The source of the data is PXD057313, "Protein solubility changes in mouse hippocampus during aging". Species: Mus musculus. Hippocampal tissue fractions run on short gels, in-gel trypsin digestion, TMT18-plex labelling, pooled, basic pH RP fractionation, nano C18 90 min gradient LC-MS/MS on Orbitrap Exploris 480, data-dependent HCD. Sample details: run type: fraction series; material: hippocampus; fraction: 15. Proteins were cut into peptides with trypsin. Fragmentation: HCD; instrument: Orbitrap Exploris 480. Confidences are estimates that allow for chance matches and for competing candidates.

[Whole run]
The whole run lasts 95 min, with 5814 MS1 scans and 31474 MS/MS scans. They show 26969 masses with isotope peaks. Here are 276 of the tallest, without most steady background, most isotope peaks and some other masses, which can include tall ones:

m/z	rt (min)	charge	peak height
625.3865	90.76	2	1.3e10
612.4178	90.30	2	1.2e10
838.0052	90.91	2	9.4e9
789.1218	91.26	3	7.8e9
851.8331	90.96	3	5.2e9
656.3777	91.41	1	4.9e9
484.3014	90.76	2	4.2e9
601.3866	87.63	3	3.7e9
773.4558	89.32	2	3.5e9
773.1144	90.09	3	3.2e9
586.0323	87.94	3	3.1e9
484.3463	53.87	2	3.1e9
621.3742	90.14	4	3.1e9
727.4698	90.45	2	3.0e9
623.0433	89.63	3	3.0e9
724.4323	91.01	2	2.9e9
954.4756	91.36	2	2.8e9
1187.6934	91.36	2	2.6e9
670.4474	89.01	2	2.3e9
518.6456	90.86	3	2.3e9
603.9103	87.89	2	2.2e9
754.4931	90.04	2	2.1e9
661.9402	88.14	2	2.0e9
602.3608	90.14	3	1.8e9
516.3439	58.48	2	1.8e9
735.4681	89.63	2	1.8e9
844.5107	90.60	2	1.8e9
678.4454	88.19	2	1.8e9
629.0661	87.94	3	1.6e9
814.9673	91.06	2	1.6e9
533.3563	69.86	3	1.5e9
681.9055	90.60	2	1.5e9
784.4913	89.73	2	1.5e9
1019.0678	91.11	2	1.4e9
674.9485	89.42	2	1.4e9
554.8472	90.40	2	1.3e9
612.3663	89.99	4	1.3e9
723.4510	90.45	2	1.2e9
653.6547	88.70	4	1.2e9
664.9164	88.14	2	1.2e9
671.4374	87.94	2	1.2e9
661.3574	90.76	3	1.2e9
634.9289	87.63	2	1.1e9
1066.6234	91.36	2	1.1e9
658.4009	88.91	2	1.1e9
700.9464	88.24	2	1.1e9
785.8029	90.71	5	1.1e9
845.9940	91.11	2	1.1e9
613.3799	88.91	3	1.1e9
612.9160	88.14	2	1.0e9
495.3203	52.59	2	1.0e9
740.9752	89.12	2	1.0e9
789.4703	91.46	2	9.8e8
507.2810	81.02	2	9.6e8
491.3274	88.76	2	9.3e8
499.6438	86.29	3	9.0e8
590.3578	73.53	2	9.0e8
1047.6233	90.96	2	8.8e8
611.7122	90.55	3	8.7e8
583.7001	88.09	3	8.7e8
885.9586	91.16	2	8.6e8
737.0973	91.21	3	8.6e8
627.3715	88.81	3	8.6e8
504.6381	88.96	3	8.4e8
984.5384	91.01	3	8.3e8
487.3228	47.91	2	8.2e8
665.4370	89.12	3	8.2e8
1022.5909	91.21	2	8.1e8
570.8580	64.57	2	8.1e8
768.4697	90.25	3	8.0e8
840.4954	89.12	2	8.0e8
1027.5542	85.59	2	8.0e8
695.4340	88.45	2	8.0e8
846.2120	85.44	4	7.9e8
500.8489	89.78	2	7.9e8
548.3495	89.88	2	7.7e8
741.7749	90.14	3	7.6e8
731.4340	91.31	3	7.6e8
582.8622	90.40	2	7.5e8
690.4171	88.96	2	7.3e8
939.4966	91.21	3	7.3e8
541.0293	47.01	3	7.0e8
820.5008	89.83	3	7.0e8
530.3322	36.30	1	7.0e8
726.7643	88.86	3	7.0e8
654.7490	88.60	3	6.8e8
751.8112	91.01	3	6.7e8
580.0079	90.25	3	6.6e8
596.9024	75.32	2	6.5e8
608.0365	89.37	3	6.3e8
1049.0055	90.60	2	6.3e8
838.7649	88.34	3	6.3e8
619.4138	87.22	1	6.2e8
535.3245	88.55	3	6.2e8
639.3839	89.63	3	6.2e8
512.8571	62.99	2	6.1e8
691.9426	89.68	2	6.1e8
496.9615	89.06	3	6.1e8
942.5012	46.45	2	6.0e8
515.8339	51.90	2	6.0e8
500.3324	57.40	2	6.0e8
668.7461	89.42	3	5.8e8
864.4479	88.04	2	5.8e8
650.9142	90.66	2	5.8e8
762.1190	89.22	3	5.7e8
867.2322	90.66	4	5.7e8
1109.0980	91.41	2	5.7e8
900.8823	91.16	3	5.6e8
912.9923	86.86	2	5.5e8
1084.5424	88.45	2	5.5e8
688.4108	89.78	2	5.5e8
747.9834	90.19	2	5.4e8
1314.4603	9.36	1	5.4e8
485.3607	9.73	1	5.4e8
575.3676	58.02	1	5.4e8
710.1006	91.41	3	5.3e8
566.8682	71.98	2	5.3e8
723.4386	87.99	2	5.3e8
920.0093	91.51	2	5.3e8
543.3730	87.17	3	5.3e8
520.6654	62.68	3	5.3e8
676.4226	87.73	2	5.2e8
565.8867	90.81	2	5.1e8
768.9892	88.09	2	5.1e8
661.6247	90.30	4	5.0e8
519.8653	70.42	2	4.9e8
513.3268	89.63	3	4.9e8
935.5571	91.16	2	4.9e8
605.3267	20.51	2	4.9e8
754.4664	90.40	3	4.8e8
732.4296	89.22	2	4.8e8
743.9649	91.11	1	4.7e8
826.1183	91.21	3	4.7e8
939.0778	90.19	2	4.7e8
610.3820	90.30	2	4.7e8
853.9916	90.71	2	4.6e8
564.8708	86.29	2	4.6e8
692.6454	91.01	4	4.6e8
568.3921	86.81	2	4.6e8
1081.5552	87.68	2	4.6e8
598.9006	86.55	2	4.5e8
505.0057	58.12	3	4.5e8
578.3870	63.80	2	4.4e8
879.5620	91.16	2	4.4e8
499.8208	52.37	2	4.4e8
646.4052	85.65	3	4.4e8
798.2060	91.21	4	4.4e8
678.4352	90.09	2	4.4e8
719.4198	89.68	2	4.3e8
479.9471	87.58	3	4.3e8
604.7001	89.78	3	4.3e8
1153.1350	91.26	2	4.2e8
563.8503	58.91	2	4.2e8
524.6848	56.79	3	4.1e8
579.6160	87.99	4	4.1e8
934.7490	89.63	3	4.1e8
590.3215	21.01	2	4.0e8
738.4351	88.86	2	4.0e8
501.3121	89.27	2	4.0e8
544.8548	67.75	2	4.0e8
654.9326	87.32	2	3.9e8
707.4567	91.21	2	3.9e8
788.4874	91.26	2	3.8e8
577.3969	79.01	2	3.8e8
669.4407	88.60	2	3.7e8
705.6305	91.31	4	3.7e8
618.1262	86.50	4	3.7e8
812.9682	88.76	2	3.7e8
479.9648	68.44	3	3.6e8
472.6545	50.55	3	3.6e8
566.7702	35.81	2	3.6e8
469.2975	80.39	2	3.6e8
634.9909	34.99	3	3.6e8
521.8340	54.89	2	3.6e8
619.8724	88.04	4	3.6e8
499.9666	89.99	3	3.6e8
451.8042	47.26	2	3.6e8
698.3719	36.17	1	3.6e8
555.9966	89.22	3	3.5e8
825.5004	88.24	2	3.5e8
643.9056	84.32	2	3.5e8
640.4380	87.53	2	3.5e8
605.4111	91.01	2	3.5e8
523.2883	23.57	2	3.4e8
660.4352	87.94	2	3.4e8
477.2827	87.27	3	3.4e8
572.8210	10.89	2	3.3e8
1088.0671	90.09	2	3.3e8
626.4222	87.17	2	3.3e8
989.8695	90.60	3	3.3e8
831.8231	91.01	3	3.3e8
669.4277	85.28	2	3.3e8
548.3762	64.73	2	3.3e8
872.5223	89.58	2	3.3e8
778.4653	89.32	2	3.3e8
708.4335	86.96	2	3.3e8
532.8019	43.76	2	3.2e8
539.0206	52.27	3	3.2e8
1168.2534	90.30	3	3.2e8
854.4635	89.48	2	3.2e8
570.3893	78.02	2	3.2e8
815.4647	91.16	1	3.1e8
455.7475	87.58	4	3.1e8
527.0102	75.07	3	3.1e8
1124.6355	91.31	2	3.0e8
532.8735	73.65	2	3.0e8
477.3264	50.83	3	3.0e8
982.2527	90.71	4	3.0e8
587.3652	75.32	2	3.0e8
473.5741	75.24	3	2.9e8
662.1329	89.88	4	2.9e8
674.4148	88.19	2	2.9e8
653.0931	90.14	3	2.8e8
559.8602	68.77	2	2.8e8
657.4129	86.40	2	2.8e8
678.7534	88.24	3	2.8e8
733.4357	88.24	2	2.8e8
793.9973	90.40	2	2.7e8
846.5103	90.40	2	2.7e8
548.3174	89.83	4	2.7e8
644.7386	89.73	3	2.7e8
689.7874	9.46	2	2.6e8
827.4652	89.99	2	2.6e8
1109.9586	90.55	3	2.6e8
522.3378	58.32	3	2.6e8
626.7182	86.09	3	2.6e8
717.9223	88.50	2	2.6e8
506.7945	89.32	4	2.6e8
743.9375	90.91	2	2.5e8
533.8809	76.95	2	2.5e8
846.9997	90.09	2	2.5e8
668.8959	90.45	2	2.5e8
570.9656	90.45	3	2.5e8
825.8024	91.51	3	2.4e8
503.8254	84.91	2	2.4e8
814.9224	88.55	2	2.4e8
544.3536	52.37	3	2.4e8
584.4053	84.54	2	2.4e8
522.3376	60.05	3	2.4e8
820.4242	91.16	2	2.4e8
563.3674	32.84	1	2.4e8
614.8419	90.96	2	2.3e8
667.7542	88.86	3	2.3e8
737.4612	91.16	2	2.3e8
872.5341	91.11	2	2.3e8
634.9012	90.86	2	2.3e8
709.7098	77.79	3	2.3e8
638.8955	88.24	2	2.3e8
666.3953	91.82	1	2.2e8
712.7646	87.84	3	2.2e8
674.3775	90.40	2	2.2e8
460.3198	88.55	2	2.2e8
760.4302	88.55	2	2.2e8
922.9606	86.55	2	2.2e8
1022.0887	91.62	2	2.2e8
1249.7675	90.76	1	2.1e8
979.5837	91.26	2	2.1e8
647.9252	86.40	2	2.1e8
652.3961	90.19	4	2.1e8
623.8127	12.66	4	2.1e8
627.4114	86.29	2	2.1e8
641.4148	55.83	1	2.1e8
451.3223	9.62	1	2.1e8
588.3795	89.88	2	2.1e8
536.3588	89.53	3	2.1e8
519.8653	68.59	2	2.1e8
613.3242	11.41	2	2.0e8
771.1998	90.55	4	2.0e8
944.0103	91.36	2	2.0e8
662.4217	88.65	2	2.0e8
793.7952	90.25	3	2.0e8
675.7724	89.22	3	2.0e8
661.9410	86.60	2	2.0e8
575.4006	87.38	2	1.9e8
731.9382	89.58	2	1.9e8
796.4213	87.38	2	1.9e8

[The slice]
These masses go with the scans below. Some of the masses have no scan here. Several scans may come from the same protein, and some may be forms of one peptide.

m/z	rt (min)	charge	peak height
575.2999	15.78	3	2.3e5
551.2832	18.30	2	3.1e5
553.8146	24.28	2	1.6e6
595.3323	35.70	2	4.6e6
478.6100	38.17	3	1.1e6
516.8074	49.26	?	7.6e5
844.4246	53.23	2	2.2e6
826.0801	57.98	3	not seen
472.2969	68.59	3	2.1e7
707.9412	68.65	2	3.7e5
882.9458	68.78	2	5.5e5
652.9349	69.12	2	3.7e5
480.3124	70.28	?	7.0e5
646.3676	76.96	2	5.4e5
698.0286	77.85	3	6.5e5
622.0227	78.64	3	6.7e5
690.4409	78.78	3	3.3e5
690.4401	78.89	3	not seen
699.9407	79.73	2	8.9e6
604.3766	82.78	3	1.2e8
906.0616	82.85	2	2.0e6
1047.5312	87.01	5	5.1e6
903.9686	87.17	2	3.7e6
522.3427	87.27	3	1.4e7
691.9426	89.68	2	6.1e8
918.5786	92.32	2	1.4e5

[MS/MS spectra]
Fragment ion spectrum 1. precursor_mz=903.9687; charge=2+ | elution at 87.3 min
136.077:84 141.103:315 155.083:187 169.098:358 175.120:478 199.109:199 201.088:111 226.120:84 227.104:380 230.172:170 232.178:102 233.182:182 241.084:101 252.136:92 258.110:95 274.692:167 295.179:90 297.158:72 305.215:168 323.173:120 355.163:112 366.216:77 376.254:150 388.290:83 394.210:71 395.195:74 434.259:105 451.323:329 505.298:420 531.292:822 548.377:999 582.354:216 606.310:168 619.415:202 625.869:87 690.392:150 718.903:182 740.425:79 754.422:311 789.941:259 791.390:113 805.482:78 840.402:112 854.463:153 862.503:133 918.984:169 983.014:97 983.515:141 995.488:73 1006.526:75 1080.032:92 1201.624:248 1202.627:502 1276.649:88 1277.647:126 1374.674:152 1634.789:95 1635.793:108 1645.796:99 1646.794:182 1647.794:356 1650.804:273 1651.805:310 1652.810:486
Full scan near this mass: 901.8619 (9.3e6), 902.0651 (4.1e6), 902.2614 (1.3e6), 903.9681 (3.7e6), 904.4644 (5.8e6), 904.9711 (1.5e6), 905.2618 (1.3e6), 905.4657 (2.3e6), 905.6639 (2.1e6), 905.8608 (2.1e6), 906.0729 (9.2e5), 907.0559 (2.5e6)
Peak identities:
| m/z | ion |
|---|---|
| 531.292 | y5 |
| 175.120 | y1 |
| 1201.624 | y12 |
| 305.215 | tag ion |
| 606.310 | b3 |
| 1277.647 | b10 M+1 |
| 791.390 | b5 |
| 434.259 | b1 |
| 1276.649 | b10 |
Candidate: [TMTpro]-EGDGQLTVGDAGLDR (prob. 0.90)
Protein: Protocadherin-8 (Pcdh8, Q7TSK3)

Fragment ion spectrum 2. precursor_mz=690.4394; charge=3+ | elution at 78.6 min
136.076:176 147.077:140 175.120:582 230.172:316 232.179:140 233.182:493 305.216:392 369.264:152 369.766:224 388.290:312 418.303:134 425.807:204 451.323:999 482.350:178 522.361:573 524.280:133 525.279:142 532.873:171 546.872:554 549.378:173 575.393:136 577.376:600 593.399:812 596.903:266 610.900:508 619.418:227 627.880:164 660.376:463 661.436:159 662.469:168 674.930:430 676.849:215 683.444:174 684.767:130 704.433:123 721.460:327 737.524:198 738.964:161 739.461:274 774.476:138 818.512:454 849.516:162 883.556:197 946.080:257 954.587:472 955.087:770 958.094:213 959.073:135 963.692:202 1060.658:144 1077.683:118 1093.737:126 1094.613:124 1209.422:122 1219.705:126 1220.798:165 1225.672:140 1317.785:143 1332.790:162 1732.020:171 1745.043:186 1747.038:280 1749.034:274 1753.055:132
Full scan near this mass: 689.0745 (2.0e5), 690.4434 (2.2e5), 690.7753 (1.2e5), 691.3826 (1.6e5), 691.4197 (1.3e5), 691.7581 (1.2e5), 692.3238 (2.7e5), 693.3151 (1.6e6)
Peak identities:
| m/z | ion |
|---|---|
| 451.323 | y1 |
| 593.399 | y3 |
| 522.361 | y2 |
| 546.872 | b4^2 |
| 610.900 | b5^2 |
| 674.930 | b6^2 |
| 305.216 | tag ion |
| 721.460 | y4 |
| 739.461 | b7^2 M+1 |
| 425.807 | b2^2 |
| 963.692 | b3 |
| 737.524 | b1 |
| 482.350 | b3^2 |
| 1220.798 | b5 |
| 1332.790 | y9 |
| 849.516 | y5 |
| 738.964 | b7^2 |
| 369.264 | b1^2 |
| 774.476 | b8^2 |
| 684.767 | precursor-17^3 |
| 1219.705 | y8 |
| 704.433 | y4-17 |
Candidate: [TMTpro]-K[TMTpro]ILEQQQAAK[TMTpro] (prob. 0.99)
Protein: Uncharacterized protein C19orf47 homolog (Q8R3Y5)

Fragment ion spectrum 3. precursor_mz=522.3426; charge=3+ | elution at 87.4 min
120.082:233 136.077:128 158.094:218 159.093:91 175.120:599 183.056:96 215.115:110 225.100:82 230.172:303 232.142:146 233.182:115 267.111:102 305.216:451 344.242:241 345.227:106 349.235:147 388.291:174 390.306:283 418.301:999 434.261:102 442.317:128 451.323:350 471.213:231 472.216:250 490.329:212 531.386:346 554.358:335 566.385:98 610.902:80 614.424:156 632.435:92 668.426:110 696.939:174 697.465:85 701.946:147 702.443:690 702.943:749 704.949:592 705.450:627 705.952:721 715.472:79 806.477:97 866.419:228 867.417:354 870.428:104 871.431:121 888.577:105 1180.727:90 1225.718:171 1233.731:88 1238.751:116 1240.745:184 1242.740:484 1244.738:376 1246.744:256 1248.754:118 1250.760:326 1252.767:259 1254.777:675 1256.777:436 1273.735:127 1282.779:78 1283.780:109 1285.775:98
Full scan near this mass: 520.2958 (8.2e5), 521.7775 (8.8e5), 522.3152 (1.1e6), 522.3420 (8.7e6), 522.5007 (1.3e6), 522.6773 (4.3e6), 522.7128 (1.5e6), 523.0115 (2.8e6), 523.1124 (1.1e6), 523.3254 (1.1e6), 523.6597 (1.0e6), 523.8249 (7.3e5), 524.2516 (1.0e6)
Peak identities:
| m/z | ion |
|---|---|
| 175.120 | y1 |
| 305.216 | tag ion |
| 554.358 | b4^2 |
| 158.094 | y1-17 |
| 490.329 | b3^2 |
| 232.142 | y2 |
| 215.115 | y2-17 |
| 345.227 | y3 |
| 434.261 | b1 |
| 566.385 | y7^2 |
| 610.902 | b5^2 |
Candidate: [TMTpro]-EK[TMTpro]IQLLGR (prob. 0.90)
Protein: Alpha-aminoadipic semialdehyde dehydrogenase (Aldh7a1, Q9DBF1)

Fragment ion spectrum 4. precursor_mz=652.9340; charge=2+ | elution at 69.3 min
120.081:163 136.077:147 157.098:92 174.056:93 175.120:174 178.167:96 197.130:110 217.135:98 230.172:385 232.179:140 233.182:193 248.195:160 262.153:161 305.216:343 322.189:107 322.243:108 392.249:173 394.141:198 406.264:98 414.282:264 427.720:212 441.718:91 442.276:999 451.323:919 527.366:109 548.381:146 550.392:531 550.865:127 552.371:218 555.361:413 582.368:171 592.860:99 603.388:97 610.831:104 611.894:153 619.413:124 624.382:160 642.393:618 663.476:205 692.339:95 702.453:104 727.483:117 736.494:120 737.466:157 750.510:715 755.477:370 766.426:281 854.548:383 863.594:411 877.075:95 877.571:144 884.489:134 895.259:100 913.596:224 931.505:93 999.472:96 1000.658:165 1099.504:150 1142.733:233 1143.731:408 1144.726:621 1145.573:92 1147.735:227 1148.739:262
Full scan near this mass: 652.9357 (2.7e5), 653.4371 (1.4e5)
Peak identities: no assignments
Candidate: no confident match

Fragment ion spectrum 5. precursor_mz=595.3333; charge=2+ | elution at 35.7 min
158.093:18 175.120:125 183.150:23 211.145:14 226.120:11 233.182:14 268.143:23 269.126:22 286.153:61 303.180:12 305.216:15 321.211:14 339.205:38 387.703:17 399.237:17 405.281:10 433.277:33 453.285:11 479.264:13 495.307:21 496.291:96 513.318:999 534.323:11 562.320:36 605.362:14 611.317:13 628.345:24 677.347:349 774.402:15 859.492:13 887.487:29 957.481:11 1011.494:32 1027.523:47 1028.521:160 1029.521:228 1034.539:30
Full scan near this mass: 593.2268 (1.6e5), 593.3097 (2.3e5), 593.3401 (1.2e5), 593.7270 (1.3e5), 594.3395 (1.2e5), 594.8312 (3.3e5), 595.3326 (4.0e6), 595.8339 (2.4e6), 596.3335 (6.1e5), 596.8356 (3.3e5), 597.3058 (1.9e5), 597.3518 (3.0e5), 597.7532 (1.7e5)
Peak identities:
| m/z | ion |
|---|---|
| 513.318 | y4 |
| 677.347 | b3 |
| 175.120 | y1 |
| 496.291 | y4-17 |
| 286.153 | y2-17 |
| 339.205 | int PLQ |
| 562.320 | b2 |
| 433.277 | b1 |
| 887.487 | b5 |
| 628.345 | y5 |
| 183.150 | int PL-28 |
| 495.307 | y4-18 |
| 158.093 | y1-17 |
| 399.237 | y3-17 |
| 774.402 | b4 |
| 305.216 | tag ion |
| 211.145 | int PL |
| 611.317 | y5-17 |
| 859.492 | a5 |
| 303.180 | y2 |
| 534.323 | a2 |
| 405.281 | a1 |
Candidate: [TMTpro]-QEDPLQR (prob. 0.99)
Protein: SRC kinase signaling inhibitor 1 (Srcin1, Q9QWI6)

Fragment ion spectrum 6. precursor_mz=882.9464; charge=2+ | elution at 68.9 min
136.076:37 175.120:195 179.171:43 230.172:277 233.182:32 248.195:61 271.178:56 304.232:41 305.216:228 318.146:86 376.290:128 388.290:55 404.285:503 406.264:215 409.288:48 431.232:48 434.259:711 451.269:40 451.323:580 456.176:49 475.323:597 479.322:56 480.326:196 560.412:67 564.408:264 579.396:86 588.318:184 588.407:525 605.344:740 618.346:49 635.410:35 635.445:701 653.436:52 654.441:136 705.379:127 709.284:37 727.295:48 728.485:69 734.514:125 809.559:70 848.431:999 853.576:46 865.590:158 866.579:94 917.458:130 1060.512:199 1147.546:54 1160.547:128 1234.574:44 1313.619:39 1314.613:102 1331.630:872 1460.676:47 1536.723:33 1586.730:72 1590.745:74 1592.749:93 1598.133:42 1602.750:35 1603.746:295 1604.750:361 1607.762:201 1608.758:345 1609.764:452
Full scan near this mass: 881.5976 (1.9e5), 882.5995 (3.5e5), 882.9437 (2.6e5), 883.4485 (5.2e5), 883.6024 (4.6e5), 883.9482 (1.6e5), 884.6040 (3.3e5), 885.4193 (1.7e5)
Peak identities:
| m/z | ion |
|---|---|
| 848.431 | y8 |
| 1331.630 | y13 |
| 605.344 | y5 |
| 434.259 | b1 |
| 305.216 | tag ion |
| 406.264 | a1 |
| 1060.512 | y10 |
| 175.120 | y1 |
| 588.318 | y5-17 |
| 917.458 | b6 |
| 1160.547 | b9 |
| 705.379 | b4 |
| 1314.613 | b11 |
| 318.146 | int PGY |
| 271.178 | y2-17 |
| 1147.546 | y11 |
| 618.346 | b3 |
| 456.176 | int PDGGE |
| 431.232 | int PGYI |
| 1234.574 | y12 |
| 451.269 | y3 |
| 1313.619 | y13-18 |
| 136.076 | imm Y |
Candidate: [TMTpro]-EPSSPDGGEPGYIR (prob. 0.99)
Protein: Phospholipid-transporting ATPase ABCA3 (Abca3, Q8R420)

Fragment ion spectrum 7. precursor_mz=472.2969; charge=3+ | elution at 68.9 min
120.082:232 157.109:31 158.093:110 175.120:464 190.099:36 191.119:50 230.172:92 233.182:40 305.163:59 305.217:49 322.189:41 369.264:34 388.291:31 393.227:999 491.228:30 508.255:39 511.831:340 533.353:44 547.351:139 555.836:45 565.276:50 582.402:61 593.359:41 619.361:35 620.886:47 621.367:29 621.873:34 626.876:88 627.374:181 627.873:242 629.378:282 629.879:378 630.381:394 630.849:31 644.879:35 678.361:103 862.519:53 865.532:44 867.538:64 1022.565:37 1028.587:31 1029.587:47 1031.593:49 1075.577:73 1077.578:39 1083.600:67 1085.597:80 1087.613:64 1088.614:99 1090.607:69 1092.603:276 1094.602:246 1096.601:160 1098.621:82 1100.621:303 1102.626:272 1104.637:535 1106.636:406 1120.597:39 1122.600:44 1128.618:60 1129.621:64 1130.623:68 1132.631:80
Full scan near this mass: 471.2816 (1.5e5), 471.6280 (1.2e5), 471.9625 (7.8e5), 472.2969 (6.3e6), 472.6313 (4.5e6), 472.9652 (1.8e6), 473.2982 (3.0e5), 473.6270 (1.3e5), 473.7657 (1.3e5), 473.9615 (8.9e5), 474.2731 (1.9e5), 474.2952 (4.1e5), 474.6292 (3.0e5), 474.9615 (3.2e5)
Peak identities:
| m/z | ion |
|---|---|
| 393.227 | y3 |
| 175.120 | y1 |
| 511.831 | b4^2 |
| 120.082 | imm F |
| 547.351 | b5^2 |
| 158.093 | y1-17 |
| 678.361 | y6 |
| 305.163 | y2-17 |
| 565.276 | y5 |
| 305.217 | tag ion |
| 620.886 | b6^2 |
| 322.189 | y2 |
| 508.255 | y4 |
| 369.264 | b1^2 |
| 157.109 | y1-18 |
| 491.228 | y4-17 |
Candidate: [TMTpro]-K[TMTpro]IGDAFR (prob. 0.99)
Protein: Alpha-aminoadipic semialdehyde dehydrogenase (Aldh7a1, Q9DBF1)

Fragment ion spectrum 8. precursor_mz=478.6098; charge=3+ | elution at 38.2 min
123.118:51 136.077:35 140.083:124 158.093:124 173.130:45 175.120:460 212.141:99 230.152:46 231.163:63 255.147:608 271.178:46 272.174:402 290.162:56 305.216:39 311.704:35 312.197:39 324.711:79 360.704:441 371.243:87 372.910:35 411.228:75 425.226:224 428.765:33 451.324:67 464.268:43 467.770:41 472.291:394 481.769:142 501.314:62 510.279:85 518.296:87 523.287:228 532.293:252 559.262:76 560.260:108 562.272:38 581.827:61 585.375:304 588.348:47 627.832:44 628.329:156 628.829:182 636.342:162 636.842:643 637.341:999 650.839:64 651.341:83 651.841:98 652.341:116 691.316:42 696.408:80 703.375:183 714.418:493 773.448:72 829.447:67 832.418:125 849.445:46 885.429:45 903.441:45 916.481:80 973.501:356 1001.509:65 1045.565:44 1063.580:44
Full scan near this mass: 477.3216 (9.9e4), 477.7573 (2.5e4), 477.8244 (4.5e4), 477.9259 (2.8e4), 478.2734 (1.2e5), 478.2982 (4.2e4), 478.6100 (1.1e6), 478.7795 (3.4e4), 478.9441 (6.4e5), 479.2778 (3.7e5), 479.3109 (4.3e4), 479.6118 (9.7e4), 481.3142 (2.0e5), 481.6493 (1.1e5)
Peak identities:
| m/z | ion |
|---|---|
| 255.147 | y2-17 |
| 714.418 | y6 |
| 175.120 | y1 |
| 360.704 | b4^2 |
| 272.174 | y2 |
| 472.291 | y4 |
| 973.501 | y9 |
| 585.375 | y5 |
| 532.293 | b7^2 |
| 523.287 | b7-18^2 |
| 425.226 | b5^2 |
| 703.375 | b4-17 |
| 481.769 | b6^2 |
| 832.418 | b5-17 |
| 158.093 | y1-17 |
| 371.243 | y3 |
| 696.408 | y6-18 |
| 916.481 | y8 |
| 829.447 | y7 |
| 231.163 | b1^2 |
| 501.314 | b2-17 |
| 581.827 | b8^2 |
| 588.348 | b3-17 |
| 849.445 | b5 |
| 1045.565 | b7-18 |
| 1063.580 | b7 |
| 305.216 | tag ion |
Candidate: [TMTpro]-RGSDELTVPR (prob. 0.99)
Protein: SRC kinase signaling inhibitor 1 (Srcin1, Q9QWI6)

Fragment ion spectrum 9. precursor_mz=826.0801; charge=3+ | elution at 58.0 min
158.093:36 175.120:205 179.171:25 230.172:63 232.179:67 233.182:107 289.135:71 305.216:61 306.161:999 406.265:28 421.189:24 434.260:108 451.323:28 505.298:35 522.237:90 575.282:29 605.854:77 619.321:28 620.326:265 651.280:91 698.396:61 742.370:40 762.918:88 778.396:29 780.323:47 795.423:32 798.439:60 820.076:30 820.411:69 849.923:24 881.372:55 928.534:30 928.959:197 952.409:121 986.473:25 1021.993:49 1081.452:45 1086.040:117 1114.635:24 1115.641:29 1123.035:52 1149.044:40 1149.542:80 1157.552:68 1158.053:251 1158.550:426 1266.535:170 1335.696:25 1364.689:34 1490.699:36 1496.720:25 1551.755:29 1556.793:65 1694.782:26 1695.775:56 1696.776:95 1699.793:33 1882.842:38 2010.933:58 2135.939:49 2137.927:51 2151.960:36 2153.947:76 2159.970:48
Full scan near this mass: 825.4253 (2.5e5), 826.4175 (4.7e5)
Peak identities:
| m/z | ion |
|---|---|
| 306.161 | y2 |
| 620.326 | b3 |
| 175.120 | y1 |
| 928.959 | y14^2 |
| 1266.535 | y11 |
| 952.409 | y8 |
| 1086.040 | b15^2 |
| 434.260 | b1 |
| 651.280 | y5 |
| 522.237 | y4 |
| 762.918 | b9^2 |
| 605.854 | b6^2 |
| 289.135 | y2-17 |
| 820.411 | precursor-17^3 |
| 698.396 | b8^2 |
| 305.216 | tag ion |
| 798.439 | b10^2 |
| 881.372 | y7 |
| 1021.993 | y16^2 |
| 780.323 | y6 |
| 1081.452 | y9 |
| 158.093 | y1-17 |
| 505.298 | b2 |
| 820.076 | precursor-18^3 |
| 778.396 | b5 |
| 406.265 | a1 |
| 986.473 | y15^2 |
| 421.189 | y3 |
| 849.923 | y12^2 |
Candidate: [TMTpro]-EADGTK[TMTpro]GQEATEETDMR (prob. 0.99)
Protein: Serine/threonine-protein kinase Nek1 (Nek1, P51954)

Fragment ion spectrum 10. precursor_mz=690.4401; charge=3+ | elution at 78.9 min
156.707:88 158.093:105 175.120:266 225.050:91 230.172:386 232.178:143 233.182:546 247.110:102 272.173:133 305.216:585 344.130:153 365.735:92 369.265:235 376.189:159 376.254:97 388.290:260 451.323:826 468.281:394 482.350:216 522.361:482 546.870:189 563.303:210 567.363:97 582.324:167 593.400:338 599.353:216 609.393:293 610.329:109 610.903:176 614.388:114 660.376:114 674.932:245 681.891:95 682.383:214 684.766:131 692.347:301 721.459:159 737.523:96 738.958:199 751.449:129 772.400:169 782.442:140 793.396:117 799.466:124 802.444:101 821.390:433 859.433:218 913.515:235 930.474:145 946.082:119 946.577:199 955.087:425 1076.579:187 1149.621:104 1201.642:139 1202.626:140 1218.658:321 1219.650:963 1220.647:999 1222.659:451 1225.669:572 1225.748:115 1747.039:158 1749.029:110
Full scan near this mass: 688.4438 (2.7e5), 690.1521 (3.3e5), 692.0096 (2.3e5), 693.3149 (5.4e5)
Same precursor as scan 2 and at about the same time. Shared peaks include scan 2's b4^2, b5^2, b6^2, b7^2, y1, y2, y3 and y4.
Peak identities:
| m/z | ion |
|---|---|
| 451.323 | y1 |
| 305.216 | tag ion |
| 522.361 | y2 |
| 593.400 | y3 |
| 674.932 | b6^2 |
| 369.265 | b1^2 |
| 482.350 | b3^2 |
| 738.958 | b7^2 |
| 546.870 | b4^2 |
| 610.903 | b5^2 |
| 721.459 | y4 |
| 684.766 | precursor-17^3 |
| 737.523 | b1 |
Candidate: [TMTpro]-K[TMTpro]ILEQQQAAK[TMTpro] (prob. 0.99)
Protein: Uncharacterized protein C19orf47 homolog (Q8R3Y5)

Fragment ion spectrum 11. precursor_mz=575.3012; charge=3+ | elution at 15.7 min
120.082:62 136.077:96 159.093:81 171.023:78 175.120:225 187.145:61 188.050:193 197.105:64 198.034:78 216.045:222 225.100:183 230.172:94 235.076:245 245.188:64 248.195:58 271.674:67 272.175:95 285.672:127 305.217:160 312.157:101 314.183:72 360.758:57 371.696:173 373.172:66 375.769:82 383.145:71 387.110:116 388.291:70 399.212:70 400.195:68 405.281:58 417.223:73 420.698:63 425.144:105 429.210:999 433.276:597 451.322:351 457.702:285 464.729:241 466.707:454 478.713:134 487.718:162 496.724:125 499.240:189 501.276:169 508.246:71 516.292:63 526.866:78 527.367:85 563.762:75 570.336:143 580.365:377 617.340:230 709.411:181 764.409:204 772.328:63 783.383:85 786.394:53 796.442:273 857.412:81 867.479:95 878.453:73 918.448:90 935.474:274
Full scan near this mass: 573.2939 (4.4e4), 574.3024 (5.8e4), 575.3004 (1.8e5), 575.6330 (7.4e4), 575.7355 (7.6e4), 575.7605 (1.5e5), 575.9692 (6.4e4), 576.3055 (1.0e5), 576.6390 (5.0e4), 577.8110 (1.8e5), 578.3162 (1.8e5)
Peak identities:
| m/z | ion |
|---|---|
| 429.210 | b5^2 |
| 433.276 | b1 |
| 580.365 | y2 |
| 451.322 | y1 |
| 796.442 | y4 |
| 464.729 | b6^2 |
| 499.240 | b7-18^2 |
| 709.411 | y3 |
| 371.696 | b4^2 |
| 305.217 | tag ion |
| 570.336 | b2 |
| 285.672 | b2^2 |
| 425.144 | int HGDD |
| 867.479 | y5 |
| 857.412 | b5 |
| 563.762 | b8-18^2 |
| 314.183 | b3^2 |
| 508.246 | b7^2 |
| 420.698 | b5-17^2 |
| 405.281 | a1 |
Candidate: [TMTpro]-QHGDDASEEK[TMTpro] (prob. 0.99)
Protein: Inositol hexakisphosphate kinase 2 (Ip6k2, Q80V72) (or a close relative)

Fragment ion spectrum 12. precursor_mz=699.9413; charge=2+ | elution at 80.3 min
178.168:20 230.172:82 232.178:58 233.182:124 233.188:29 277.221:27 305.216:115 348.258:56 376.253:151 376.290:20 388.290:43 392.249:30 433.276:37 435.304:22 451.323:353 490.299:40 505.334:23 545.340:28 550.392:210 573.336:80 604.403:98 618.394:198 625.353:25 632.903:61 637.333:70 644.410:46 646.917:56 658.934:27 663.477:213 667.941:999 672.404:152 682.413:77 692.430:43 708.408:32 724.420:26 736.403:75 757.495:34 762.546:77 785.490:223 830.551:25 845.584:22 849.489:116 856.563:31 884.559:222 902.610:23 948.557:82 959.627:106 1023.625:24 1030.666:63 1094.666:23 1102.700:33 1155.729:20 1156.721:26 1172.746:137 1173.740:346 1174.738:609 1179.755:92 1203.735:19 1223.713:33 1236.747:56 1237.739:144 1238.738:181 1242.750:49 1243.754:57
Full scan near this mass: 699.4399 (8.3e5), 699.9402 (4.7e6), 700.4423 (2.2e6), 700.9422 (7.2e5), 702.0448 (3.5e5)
Peak identities:
| m/z | ion |
|---|---|
| 667.941 | precursor-64^2 |
| 451.323 | y1 |
| 785.490 | b6-64 |
| 884.559 | b7-64 |
| 663.477 | y3 |
| 550.392 | y2 |
| 672.404 | b5-64 |
| 376.253 | b1 |
| 849.489 | b6 |
| 305.216 | tag ion |
| 959.627 | y7-64 |
| 948.557 | b7 |
| 573.336 | b4-64 |
| 762.546 | y4 |
| 736.403 | b5 |
| 637.333 | b4 |
| 348.258 | a1 |
| 490.299 | b3 |
| 433.276 | b2 |
| 708.408 | a5 |
| 1023.625 | y7 |
| 902.610 | y6-64 |
| 845.584 | y5-64 |
Candidate: [TMTpro]-AGGM[Oxidation]VLVK[TMTpro] (prob. 0.99)
Protein: SRC kinase signaling inhibitor 1 (Srcin1, Q9QWI6)

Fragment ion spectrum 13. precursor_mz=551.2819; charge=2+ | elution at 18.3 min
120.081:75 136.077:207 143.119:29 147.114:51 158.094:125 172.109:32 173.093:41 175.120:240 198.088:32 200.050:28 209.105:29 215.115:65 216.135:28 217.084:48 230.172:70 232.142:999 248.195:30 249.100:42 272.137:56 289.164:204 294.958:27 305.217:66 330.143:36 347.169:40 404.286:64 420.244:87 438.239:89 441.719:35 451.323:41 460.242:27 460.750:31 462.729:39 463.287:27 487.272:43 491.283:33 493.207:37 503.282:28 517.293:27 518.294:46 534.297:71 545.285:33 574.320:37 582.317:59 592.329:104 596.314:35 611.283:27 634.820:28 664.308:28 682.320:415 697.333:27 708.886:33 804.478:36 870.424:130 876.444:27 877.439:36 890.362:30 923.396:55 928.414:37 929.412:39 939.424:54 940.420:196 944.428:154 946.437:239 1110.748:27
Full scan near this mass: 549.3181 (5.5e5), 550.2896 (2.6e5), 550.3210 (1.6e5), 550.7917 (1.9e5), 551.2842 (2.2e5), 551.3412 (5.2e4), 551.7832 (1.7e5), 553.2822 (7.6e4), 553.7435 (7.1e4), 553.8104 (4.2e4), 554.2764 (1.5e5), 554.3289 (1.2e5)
Peak identities:
| m/z | ion |
|---|---|
| 232.142 | y2 |
| 682.320 | y6 |
| 175.120 | y1 |
| 136.077 | imm Y |
| 870.424 | b5 |
| 158.094 | y1-17 |
| 592.329 | b3 |
| 420.244 | b1 |
| 305.217 | tag ion |
| 215.115 | y2-17 |
| 173.093 | int AT |
| 347.169 | y3 |
| 574.320 | b3-18 |
| 493.207 | y4-17 |
| 330.143 | y3-17 |
| 491.283 | b2 |
| 664.308 | y6-18 |
| 611.283 | y5 |
| 463.287 | a2 |
Candidate: [TMTpro]-DATYDGR (prob. 0.90)
Protein: Alsin (Als2, Q920R0)

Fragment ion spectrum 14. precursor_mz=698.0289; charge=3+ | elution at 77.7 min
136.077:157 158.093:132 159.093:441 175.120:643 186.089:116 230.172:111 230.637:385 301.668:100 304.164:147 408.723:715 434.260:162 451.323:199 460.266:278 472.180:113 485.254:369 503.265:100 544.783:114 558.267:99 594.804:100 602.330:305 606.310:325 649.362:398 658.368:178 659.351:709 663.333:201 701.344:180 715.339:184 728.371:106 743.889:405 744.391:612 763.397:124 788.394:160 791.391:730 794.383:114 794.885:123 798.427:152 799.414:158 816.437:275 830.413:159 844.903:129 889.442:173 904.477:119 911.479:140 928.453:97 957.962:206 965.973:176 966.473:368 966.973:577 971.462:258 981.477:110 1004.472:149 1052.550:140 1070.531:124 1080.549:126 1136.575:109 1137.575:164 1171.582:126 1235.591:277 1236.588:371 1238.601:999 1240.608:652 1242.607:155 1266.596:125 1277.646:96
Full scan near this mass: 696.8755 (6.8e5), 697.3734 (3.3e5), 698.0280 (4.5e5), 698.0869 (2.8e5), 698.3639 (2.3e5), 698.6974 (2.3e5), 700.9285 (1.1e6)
Relative to scan 1, the neutral mass is about 285.14 Da heavier. Shared peaks include scan 1's b1, b3, b5 and y1. Shifted by that mass: that scan's y5 to 816.437 (y7 here).
Peak identities:
| m/z | ion |
|---|---|
| 791.391 | b5 |
| 408.723 | y7^2 |
| 175.120 | y1 |
| 744.391 | y14^2 M+1 |
| 743.889 | y14^2 |
| 230.637 | y3^2 |
| 606.310 | b3 |
| 460.266 | y3 |
| 816.437 | y7 |
| 971.462 | y9-17 |
| 663.333 | b4 |
| 434.260 | b1 |
| 799.414 | y7-17 |
| 798.427 | y7-18 |
| 304.164 | y2 |
| 158.093 | y1-17 |
| 1171.582 | y11-17 |
| 763.397 | a5 |
| 1070.531 | y10-17 |
| 904.477 | b6 |
| 728.371 | y6-17 |
| 594.804 | y11^2 |
| 558.267 | y4-17 |
Candidate: [TMTpro]-EGDGQLTVGDAGLDRER (prob. 0.99)
Protein: Protocadherin-8 (Pcdh8, Q7TSK3)

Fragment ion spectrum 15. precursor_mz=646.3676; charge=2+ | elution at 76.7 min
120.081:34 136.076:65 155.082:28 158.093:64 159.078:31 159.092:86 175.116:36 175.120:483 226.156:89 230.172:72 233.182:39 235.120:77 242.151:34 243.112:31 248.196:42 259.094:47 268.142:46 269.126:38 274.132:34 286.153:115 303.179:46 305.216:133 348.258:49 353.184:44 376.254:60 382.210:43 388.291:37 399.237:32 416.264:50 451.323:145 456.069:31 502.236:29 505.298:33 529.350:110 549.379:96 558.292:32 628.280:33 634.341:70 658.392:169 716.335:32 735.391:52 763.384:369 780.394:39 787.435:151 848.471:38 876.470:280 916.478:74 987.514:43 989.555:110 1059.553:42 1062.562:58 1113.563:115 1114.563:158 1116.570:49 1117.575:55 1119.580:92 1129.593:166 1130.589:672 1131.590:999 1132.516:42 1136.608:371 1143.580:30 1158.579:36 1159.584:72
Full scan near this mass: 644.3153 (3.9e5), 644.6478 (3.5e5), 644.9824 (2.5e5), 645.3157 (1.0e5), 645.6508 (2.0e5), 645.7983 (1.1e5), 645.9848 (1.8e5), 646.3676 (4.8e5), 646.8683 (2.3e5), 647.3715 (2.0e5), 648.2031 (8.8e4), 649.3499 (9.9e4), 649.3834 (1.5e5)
Peak identities:
| m/z | ion |
|---|---|
| 175.120 | y1 |
| 763.384 | b4 |
| 876.470 | b5 |
| 658.392 | y5 |
| 787.435 | y6 |
| 305.216 | tag ion |
| 286.153 | y2-17 |
| 529.350 | y4 |
| 989.555 | b6 |
| 916.478 | y7 |
| 634.341 | b3 |
| 158.093 | y1-17 |
| 376.254 | b1 |
| 735.391 | a4 |
| 416.264 | y3 |
| 348.258 | a1 |
| 303.179 | y2 |
| 848.471 | a5 |
| 505.298 | b2 |
| 399.237 | y3-17 |
Candidate: [TMTpro]-AEEELLQR (prob. 0.99)
Protein: Adenomatous polyposis coli protein 2 (Apc2, Q9Z1K7)

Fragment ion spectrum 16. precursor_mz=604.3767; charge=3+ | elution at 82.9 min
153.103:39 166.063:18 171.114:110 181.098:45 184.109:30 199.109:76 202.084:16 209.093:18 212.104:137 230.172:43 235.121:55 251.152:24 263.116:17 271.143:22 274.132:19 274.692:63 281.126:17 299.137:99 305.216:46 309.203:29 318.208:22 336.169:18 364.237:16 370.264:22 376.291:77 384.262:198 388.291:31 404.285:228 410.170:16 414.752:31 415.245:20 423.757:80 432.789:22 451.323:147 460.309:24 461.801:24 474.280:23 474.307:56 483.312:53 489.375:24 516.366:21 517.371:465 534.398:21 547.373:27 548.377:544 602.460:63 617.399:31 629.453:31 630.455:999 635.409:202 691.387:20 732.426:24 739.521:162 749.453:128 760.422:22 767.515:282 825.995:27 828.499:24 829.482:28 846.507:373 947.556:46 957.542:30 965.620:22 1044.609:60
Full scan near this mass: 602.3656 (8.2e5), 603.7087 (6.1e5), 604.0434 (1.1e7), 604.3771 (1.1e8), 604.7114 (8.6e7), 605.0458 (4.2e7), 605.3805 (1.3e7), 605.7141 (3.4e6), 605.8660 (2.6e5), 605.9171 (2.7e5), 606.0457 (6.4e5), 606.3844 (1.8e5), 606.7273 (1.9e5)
Peak identities:
| m/z | ion |
|---|---|
| 630.455 | b3 |
| 548.377 | y2 |
| 517.371 | b2 |
| 846.507 | y5 |
| 767.515 | b4 |
| 404.285 | b1 |
| 635.409 | y3 |
| 384.262 | b4^2 |
| 739.521 | a4 |
| 451.323 | y1 |
| 212.104 | int PN |
| 749.453 | y4 |
| 171.114 | int PT-28 |
| 299.137 | int PNS |
| 423.757 | y5^2 |
| 376.291 | a1 |
| 199.109 | int PT |
| 602.460 | a3 |
| 274.692 | y2^2 |
| 1044.609 | y7 |
| 474.307 | b6-18^2 |
| 235.121 | int HP |
| 483.312 | b6^2 |
| 305.216 | tag ion |
| 947.556 | y6 |
| 181.098 | int PT-18 |
| 414.752 | y5-18^2 |
| 617.399 | y3-18 |
| 184.109 | int PN-28 |
| 309.203 | y3-18^2 |
| 829.482 | y5-17 |
| 732.426 | y4-17 |
| 828.499 | y5-18 |
| 489.375 | a2 |
| 251.152 | int LH |
| 474.280 | y6^2 |
| 318.208 | y3^2 |
| 965.620 | b6 |
| 432.789 | b5^2 |
| 415.245 | y5-17^2 |
| 336.169 | int HPT |
| 281.126 | int PNS-18 |
| 202.084 | int NS |
| 364.237 | int ILH |
Candidate: [TMTpro]-VILHPTPNSPK[TMTpro] (prob. 0.99)
Protein: Calcium-dependent secretion activator 1 (Cadps, Q80TJ1)

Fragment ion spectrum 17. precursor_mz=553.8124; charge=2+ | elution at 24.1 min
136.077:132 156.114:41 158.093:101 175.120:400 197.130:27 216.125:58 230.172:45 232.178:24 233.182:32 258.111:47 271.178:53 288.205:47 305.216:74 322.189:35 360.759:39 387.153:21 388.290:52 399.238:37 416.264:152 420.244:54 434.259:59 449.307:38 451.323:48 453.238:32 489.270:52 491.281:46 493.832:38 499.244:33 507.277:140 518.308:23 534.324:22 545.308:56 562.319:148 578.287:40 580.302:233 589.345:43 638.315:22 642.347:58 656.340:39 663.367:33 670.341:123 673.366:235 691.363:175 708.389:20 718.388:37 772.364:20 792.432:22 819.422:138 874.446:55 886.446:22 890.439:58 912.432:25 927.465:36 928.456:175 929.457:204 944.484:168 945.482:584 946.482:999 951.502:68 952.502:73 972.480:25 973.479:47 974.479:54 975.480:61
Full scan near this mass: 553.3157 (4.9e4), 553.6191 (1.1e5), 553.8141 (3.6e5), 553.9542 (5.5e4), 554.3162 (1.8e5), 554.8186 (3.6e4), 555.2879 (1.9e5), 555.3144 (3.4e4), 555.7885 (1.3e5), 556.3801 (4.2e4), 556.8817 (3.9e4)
Peak identities:
| m/z | ion |
|---|---|
| 175.120 | y1 |
| 673.366 | y6 |
| 691.363 | b4 |
| 416.264 | y3 |
| 562.319 | b3 |
| 819.422 | b5 |
| 158.093 | y1-17 |
| 305.216 | tag ion |
| 434.259 | b1 |
| 545.308 | y4 |
| 271.178 | y2-17 |
| 288.205 | y2 |
| 258.111 | int GAE |
| 491.281 | b2 |
| 656.340 | y6-17 |
| 399.238 | y3-17 |
| 663.367 | a4 |
| 534.324 | a3 |
Candidate: [TMTpro]-EGAEQLR (prob. 0.99)
Protein: NEDD4-binding protein 3 (N4bp3, Q8C7U1)

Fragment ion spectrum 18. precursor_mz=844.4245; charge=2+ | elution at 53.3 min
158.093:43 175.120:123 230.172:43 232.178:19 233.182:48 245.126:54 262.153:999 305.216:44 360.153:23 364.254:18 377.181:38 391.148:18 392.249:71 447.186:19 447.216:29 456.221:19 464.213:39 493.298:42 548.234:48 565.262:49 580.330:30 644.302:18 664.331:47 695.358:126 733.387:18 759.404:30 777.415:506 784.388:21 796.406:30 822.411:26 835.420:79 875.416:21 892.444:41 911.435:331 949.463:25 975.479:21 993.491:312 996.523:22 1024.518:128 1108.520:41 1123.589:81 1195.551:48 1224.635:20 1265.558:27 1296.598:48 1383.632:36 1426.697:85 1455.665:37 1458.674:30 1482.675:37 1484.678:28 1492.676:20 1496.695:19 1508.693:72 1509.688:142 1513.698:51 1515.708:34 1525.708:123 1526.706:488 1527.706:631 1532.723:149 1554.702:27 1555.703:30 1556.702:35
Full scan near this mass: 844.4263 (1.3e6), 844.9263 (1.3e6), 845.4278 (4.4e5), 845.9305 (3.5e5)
Peak identities:
| m/z | ion |
|---|---|
| 262.153 | y2 |
| 777.415 | y7 |
| 911.435 | b6 |
| 993.491 | y9 |
| 1024.518 | b7 |
| 695.358 | b4 |
| 175.120 | y1 |
| 1426.697 | b11 |
| 1123.589 | b8 |
| 835.420 | precursor-18^2 |
| 392.249 | b1 |
| 245.126 | y2-17 |
| 565.262 | y5 |
| 1296.598 | y12 |
| 548.234 | y5-17 |
| 1195.551 | y11 |
| 664.331 | y6 |
| 305.216 | tag ion |
| 158.093 | y1-17 |
| 493.298 | b2 |
| 1108.520 | y10 |
| 892.444 | y8 |
| 464.213 | y4 |
| 377.181 | y3 |
| 759.404 | y7-18 |
| 796.406 | b5 |
| 580.330 | b3 |
| 360.153 | y3-17 |
| 996.523 | a7 |
| 975.479 | y9-18 |
| 875.416 | y8-17 |
| 1224.635 | b9 |
| 447.186 | y4-17 |
| 391.148 | int TSDS |
| 364.254 | a1 |
Candidate: [TMTpro]-STSDTDLVTSDSR (prob. 0.99)
Protein: E3 ubiquitin-protein ligase HECW1 (Hecw1, Q8K4P8)

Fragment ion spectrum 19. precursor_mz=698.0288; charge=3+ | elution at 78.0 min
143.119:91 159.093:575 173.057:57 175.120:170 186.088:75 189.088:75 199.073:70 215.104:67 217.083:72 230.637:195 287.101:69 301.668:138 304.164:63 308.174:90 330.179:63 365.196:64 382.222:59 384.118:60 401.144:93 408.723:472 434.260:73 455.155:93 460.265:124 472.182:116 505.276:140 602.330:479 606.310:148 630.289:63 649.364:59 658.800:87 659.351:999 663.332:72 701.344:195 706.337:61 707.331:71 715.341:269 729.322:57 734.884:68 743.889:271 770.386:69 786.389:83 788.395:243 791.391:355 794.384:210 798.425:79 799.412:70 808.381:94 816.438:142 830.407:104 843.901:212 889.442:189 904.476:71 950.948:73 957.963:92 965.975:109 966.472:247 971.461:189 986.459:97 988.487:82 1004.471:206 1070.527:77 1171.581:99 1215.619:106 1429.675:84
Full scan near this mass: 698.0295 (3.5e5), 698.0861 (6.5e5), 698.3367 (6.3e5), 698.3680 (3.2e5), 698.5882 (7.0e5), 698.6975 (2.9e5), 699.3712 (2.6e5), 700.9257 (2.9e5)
The same precursor as scan 14 and at about the same time. Shared peaks include scan 14's b6, y1, y2, y3, y3^2, y7, y7^2 and y14^2.
Peak identities:
| m/z | ion |
|---|---|
| 408.723 | y7^2 |
| 791.391 | b5 |
| 743.889 | y14^2 |
| 230.637 | y3^2 |
| 971.461 | y9-17 |
| 175.120 | y1 |
| 606.310 | b3 |
| 816.438 | y7 |
| 460.265 | y3 |
| 1171.581 | y11-17 |
| 988.487 | y9 |
| 798.425 | y7-18 |
| 1070.527 | y10-17 |
| 434.260 | b1 |
| 663.332 | b4 |
| 904.476 | b6 |
| 799.412 | y7-17 |
| 734.884 | y14-18^2 |
| 304.164 | y2 |
Candidate: [TMTpro]-EGDGQLTVGDAGLDRER (prob. 0.99)
Protein: Protocadherin-8 (Pcdh8, Q7TSK3)

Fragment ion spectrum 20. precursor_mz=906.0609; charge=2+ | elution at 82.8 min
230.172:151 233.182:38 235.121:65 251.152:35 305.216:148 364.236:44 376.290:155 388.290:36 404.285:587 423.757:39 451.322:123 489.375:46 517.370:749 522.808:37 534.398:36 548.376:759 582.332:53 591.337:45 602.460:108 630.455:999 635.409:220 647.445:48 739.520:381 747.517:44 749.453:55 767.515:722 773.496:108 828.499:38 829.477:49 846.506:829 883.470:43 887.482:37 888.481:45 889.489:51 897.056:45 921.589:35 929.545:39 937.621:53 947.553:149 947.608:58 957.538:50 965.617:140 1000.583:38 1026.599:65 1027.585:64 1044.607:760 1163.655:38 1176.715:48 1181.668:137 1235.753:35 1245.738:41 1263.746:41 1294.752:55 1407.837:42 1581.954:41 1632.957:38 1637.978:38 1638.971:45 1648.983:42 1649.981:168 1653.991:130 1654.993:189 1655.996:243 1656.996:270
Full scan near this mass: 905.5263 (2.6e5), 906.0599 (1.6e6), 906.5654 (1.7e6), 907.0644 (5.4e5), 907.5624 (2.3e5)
The same neutral mass as scan 16, in a different charge state and at about the same time. The peaks in common include that scan's y1, y2, y3, y4, y5, y5^2, y6 and y7.
Peak identities:
| m/z | ion |
|---|---|
| 630.455 | b3 |
| 846.506 | y5 |
| 1044.607 | y7 |
| 548.376 | y2 |
| 517.370 | b2 |
| 767.515 | b4 |
| 404.285 | b1 |
| 739.520 | a4 |
| 635.409 | y3 |
| 376.290 | a1 |
| 947.553 | y6 |
| 305.216 | tag ion |
| 965.617 | b6 |
| 1181.668 | y8 |
| 451.322 | y1 |
| 602.460 | a3 |
| 1026.599 | y7-18 |
| 235.121 | int HP |
| 1027.585 | y7-17 |
| 947.608 | b6-18 |
| 1294.752 | y9 |
| 749.453 | y4 |
| 937.621 | a6 |
| 582.332 | y8-18^2 |
| 829.477 | y5-17 |
| 1176.715 | b8 |
| 489.375 | a2 |
| 897.056 | precursor-18^2 |
| 591.337 | y8^2 |
| 364.236 | int ILH |
| 1407.837 | y10 |
| 1245.738 | b9-18 |
| 1263.746 | b9 |
| 423.757 | y5^2 |
| 929.545 | y6-18 |
| 828.499 | y5-18 |
| 1163.655 | y8-18 |
| 522.808 | y7^2 |
| 251.152 | int LH |
| 1235.753 | a9 |
Candidate: [TMTpro]-VILHPTPNSPK[TMTpro] (prob. 0.99)
Protein: Calcium-dependent secretion activator 1 (Cadps, Q80TJ1)

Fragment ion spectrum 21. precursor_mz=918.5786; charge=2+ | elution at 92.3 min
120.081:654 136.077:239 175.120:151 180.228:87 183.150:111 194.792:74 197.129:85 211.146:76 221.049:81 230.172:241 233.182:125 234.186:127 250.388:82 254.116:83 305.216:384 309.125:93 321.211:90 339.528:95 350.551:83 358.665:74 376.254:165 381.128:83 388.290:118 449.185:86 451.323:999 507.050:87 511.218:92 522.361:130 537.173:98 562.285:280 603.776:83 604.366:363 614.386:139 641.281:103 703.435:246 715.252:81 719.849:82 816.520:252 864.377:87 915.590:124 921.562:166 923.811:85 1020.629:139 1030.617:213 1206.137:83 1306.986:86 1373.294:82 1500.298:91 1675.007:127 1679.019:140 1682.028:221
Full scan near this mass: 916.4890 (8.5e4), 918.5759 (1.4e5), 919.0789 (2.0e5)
Peak identities:
| m/z | ion |
|---|---|
| 451.323 | y1 |
| 305.216 | tag ion |
| 604.366 | b3 |
| 816.520 | b5 |
| 703.435 | b4 |
| 1030.617 | b7 |
| 921.562 | y5 |
| 376.254 | b1 |
| 1020.629 | y6 |
| 915.590 | b6 |
Candidate: [TMTpro]-ALDVIVDLLEK[TMTpro] (prob. 0.99)
Protein: Secernin-3 (Scrn3, Q3TMH2)

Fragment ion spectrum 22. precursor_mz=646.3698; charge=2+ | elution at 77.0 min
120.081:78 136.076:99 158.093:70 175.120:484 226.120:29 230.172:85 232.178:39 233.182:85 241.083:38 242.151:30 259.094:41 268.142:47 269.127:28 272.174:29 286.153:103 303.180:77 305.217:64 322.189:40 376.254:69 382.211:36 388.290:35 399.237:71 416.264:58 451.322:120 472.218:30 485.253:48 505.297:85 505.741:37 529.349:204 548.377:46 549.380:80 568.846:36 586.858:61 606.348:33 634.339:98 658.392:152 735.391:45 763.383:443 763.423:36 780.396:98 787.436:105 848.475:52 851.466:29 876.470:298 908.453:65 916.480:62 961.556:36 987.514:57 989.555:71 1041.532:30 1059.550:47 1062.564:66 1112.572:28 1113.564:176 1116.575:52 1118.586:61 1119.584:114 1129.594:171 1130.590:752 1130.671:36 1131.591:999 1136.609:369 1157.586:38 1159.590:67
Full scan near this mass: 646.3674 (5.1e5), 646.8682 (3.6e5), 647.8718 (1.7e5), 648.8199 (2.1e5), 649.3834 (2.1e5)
Same precursor as scan 15 and at about the same time. The peaks in common include that scan's b6, y1, y2, y3, y4, y5, y6 and y7.
Peak identities:
| m/z | ion |
|---|---|
| 175.120 | y1 |
| 763.383 | b4 |
| 876.470 | b5 |
| 529.349 | y4 |
| 658.392 | y5 |
| 787.436 | y6 |
| 286.153 | y2-17 |
| 634.339 | b3 |
| 505.297 | b2 |
| 303.180 | y2 |
| 989.555 | b6 |
| 399.237 | y3-17 |
| 158.093 | y1-17 |
| 376.254 | b1 |
| 305.217 | tag ion |
| 916.480 | y7 |
| 416.264 | y3 |
| 848.475 | a5 |
| 735.391 | a4 |
| 961.556 | a6 |
| 606.348 | a3 |
Candidate: [TMTpro]-AEEELLQR (prob. 0.99)
Protein: Adenomatous polyposis coli protein 2 (Apc2, Q9Z1K7)

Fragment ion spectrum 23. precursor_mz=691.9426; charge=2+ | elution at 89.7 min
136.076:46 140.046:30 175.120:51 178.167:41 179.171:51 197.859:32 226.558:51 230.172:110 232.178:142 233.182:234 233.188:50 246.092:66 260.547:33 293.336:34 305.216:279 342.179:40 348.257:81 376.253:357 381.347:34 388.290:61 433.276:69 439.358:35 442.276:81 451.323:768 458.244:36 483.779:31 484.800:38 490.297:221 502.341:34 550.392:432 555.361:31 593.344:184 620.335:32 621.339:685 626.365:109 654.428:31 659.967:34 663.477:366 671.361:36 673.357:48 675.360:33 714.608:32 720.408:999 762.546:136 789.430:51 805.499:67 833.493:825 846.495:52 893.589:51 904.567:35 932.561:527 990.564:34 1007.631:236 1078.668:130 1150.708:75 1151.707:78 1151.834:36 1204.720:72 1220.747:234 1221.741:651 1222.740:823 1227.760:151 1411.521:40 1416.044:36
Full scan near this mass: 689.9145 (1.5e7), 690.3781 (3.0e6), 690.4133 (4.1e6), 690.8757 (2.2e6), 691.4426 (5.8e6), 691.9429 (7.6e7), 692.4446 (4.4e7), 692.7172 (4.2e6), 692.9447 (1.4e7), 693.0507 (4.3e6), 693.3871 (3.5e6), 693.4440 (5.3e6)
Against scan 12, this peptide measures about 16.00 Da lighter. Shared peaks include that scan's b1, b2, b3, y1, y2, y3 and y4. Shifted by that mass: scan 12's b4 to 621.339, b5 to 720.408, b6 to 833.493, b7 to 932.561, y7 to 1007.631.
Peak identities:
| m/z | ion |
|---|---|
| 720.408 | b5 |
| 833.493 | b6 |
| 451.323 | y1 |
| 621.339 | b4 |
| 932.561 | b7 |
| 550.392 | y2 |
| 663.477 | y3 |
| 376.253 | b1 |
| 305.216 | tag ion |
| 1007.631 | y7 |
| 490.297 | b3 |
| 593.344 | a4 |
| 762.546 | y4 |
| 348.257 | a1 |
| 433.276 | b2 |
| 805.499 | a6 |
| 246.092 | int GGM |
| 893.589 | y5 |
| 904.567 | a7 |
Candidate: [TMTpro]-AGGMVLVK[TMTpro] (prob. 0.99)
Protein: SRC kinase signaling inhibitor 1 (Srcin1, Q9QWI6)

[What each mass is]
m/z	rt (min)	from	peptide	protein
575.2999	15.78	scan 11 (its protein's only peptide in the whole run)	[TMTpro]-QHGDDASEEK[TMTpro]	Ip6k2 (or a close relative) (rests on one peptide)
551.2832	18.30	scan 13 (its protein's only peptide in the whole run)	[TMTpro]-DATYDGR	Als2 (rests on one peptide)
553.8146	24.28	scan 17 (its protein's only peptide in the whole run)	[TMTpro]-EGAEQLR	N4bp3 (rests on one peptide)
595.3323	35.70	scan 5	[TMTpro]-QEDPLQR	Srcin1
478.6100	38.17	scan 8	[TMTpro]-RGSDELTVPR	Srcin1
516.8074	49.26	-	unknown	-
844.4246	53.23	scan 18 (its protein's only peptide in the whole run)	[TMTpro]-STSDTDLVTSDSR	Hecw1 (rests on one peptide)
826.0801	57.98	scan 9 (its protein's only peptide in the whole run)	[TMTpro]-EADGTK[TMTpro]GQEATEETDMR	Nek1 (rests on one peptide)
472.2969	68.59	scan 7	[TMTpro]-K[TMTpro]IGDAFR	Aldh7a1
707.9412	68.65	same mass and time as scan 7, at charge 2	[TMTpro]-K[TMTpro]IGDAFR	Aldh7a1
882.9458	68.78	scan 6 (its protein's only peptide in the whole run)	[TMTpro]-EPSSPDGGEPGYIR	Abca3 (rests on one peptide)
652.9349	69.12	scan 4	unknown	-
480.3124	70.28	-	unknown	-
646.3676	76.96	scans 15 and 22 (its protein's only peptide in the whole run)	[TMTpro]-AEEELLQR	Apc2 (rests on one peptide)
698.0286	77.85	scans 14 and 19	[TMTpro]-EGDGQLTVGDAGLDRER	Pcdh8
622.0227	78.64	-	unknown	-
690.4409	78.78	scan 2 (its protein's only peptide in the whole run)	[TMTpro]-K[TMTpro]ILEQQQAAK[TMTpro]	Uncharacterized protein C19orf47 homolog (Q8R3Y5) (rests on one peptide)
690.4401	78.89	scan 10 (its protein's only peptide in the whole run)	[TMTpro]-K[TMTpro]ILEQQQAAK[TMTpro]	Uncharacterized protein C19orf47 homolog (Q8R3Y5) (rests on one peptide)
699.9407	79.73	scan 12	[TMTpro]-AGGM[Oxidation]VLVK[TMTpro]	Srcin1
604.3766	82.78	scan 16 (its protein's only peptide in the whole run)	[TMTpro]-VILHPTPNSPK[TMTpro]	Cadps (rests on one peptide)
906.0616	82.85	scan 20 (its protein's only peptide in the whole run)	[TMTpro]-VILHPTPNSPK[TMTpro]	Cadps (rests on one peptide)
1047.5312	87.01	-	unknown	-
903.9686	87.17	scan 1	[TMTpro]-EGDGQLTVGDAGLDR	Pcdh8
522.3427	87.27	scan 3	[TMTpro]-EK[TMTpro]IQLLGR	Aldh7a1
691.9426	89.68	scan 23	[TMTpro]-AGGMVLVK[TMTpro]	Srcin1
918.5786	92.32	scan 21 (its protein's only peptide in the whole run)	[TMTpro]-ALDVIVDLLEK[TMTpro]	Scrn3 (rests on one peptide)

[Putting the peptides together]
- Scans 1, 14 and 19: 2 peptides of Protocadherin-8 (Pcdh8, Q7TSK3). These scans cover residues 78-94 of its 1070 residues.
- Scans 3 and 7: 2 peptides of Alpha-aminoadipic semialdehyde dehydrogenase (Aldh7a1, Q9DBF1). These scans cover residues 116-130 of its 539 residues.
- Scans 5, 8, 12 and 23: 3 peptides of SRC kinase signaling inhibitor 1 (Srcin1, Q9QWI6). These scans cover residues 452-459, 771-777 and 1052-1061 of its 1250 residues.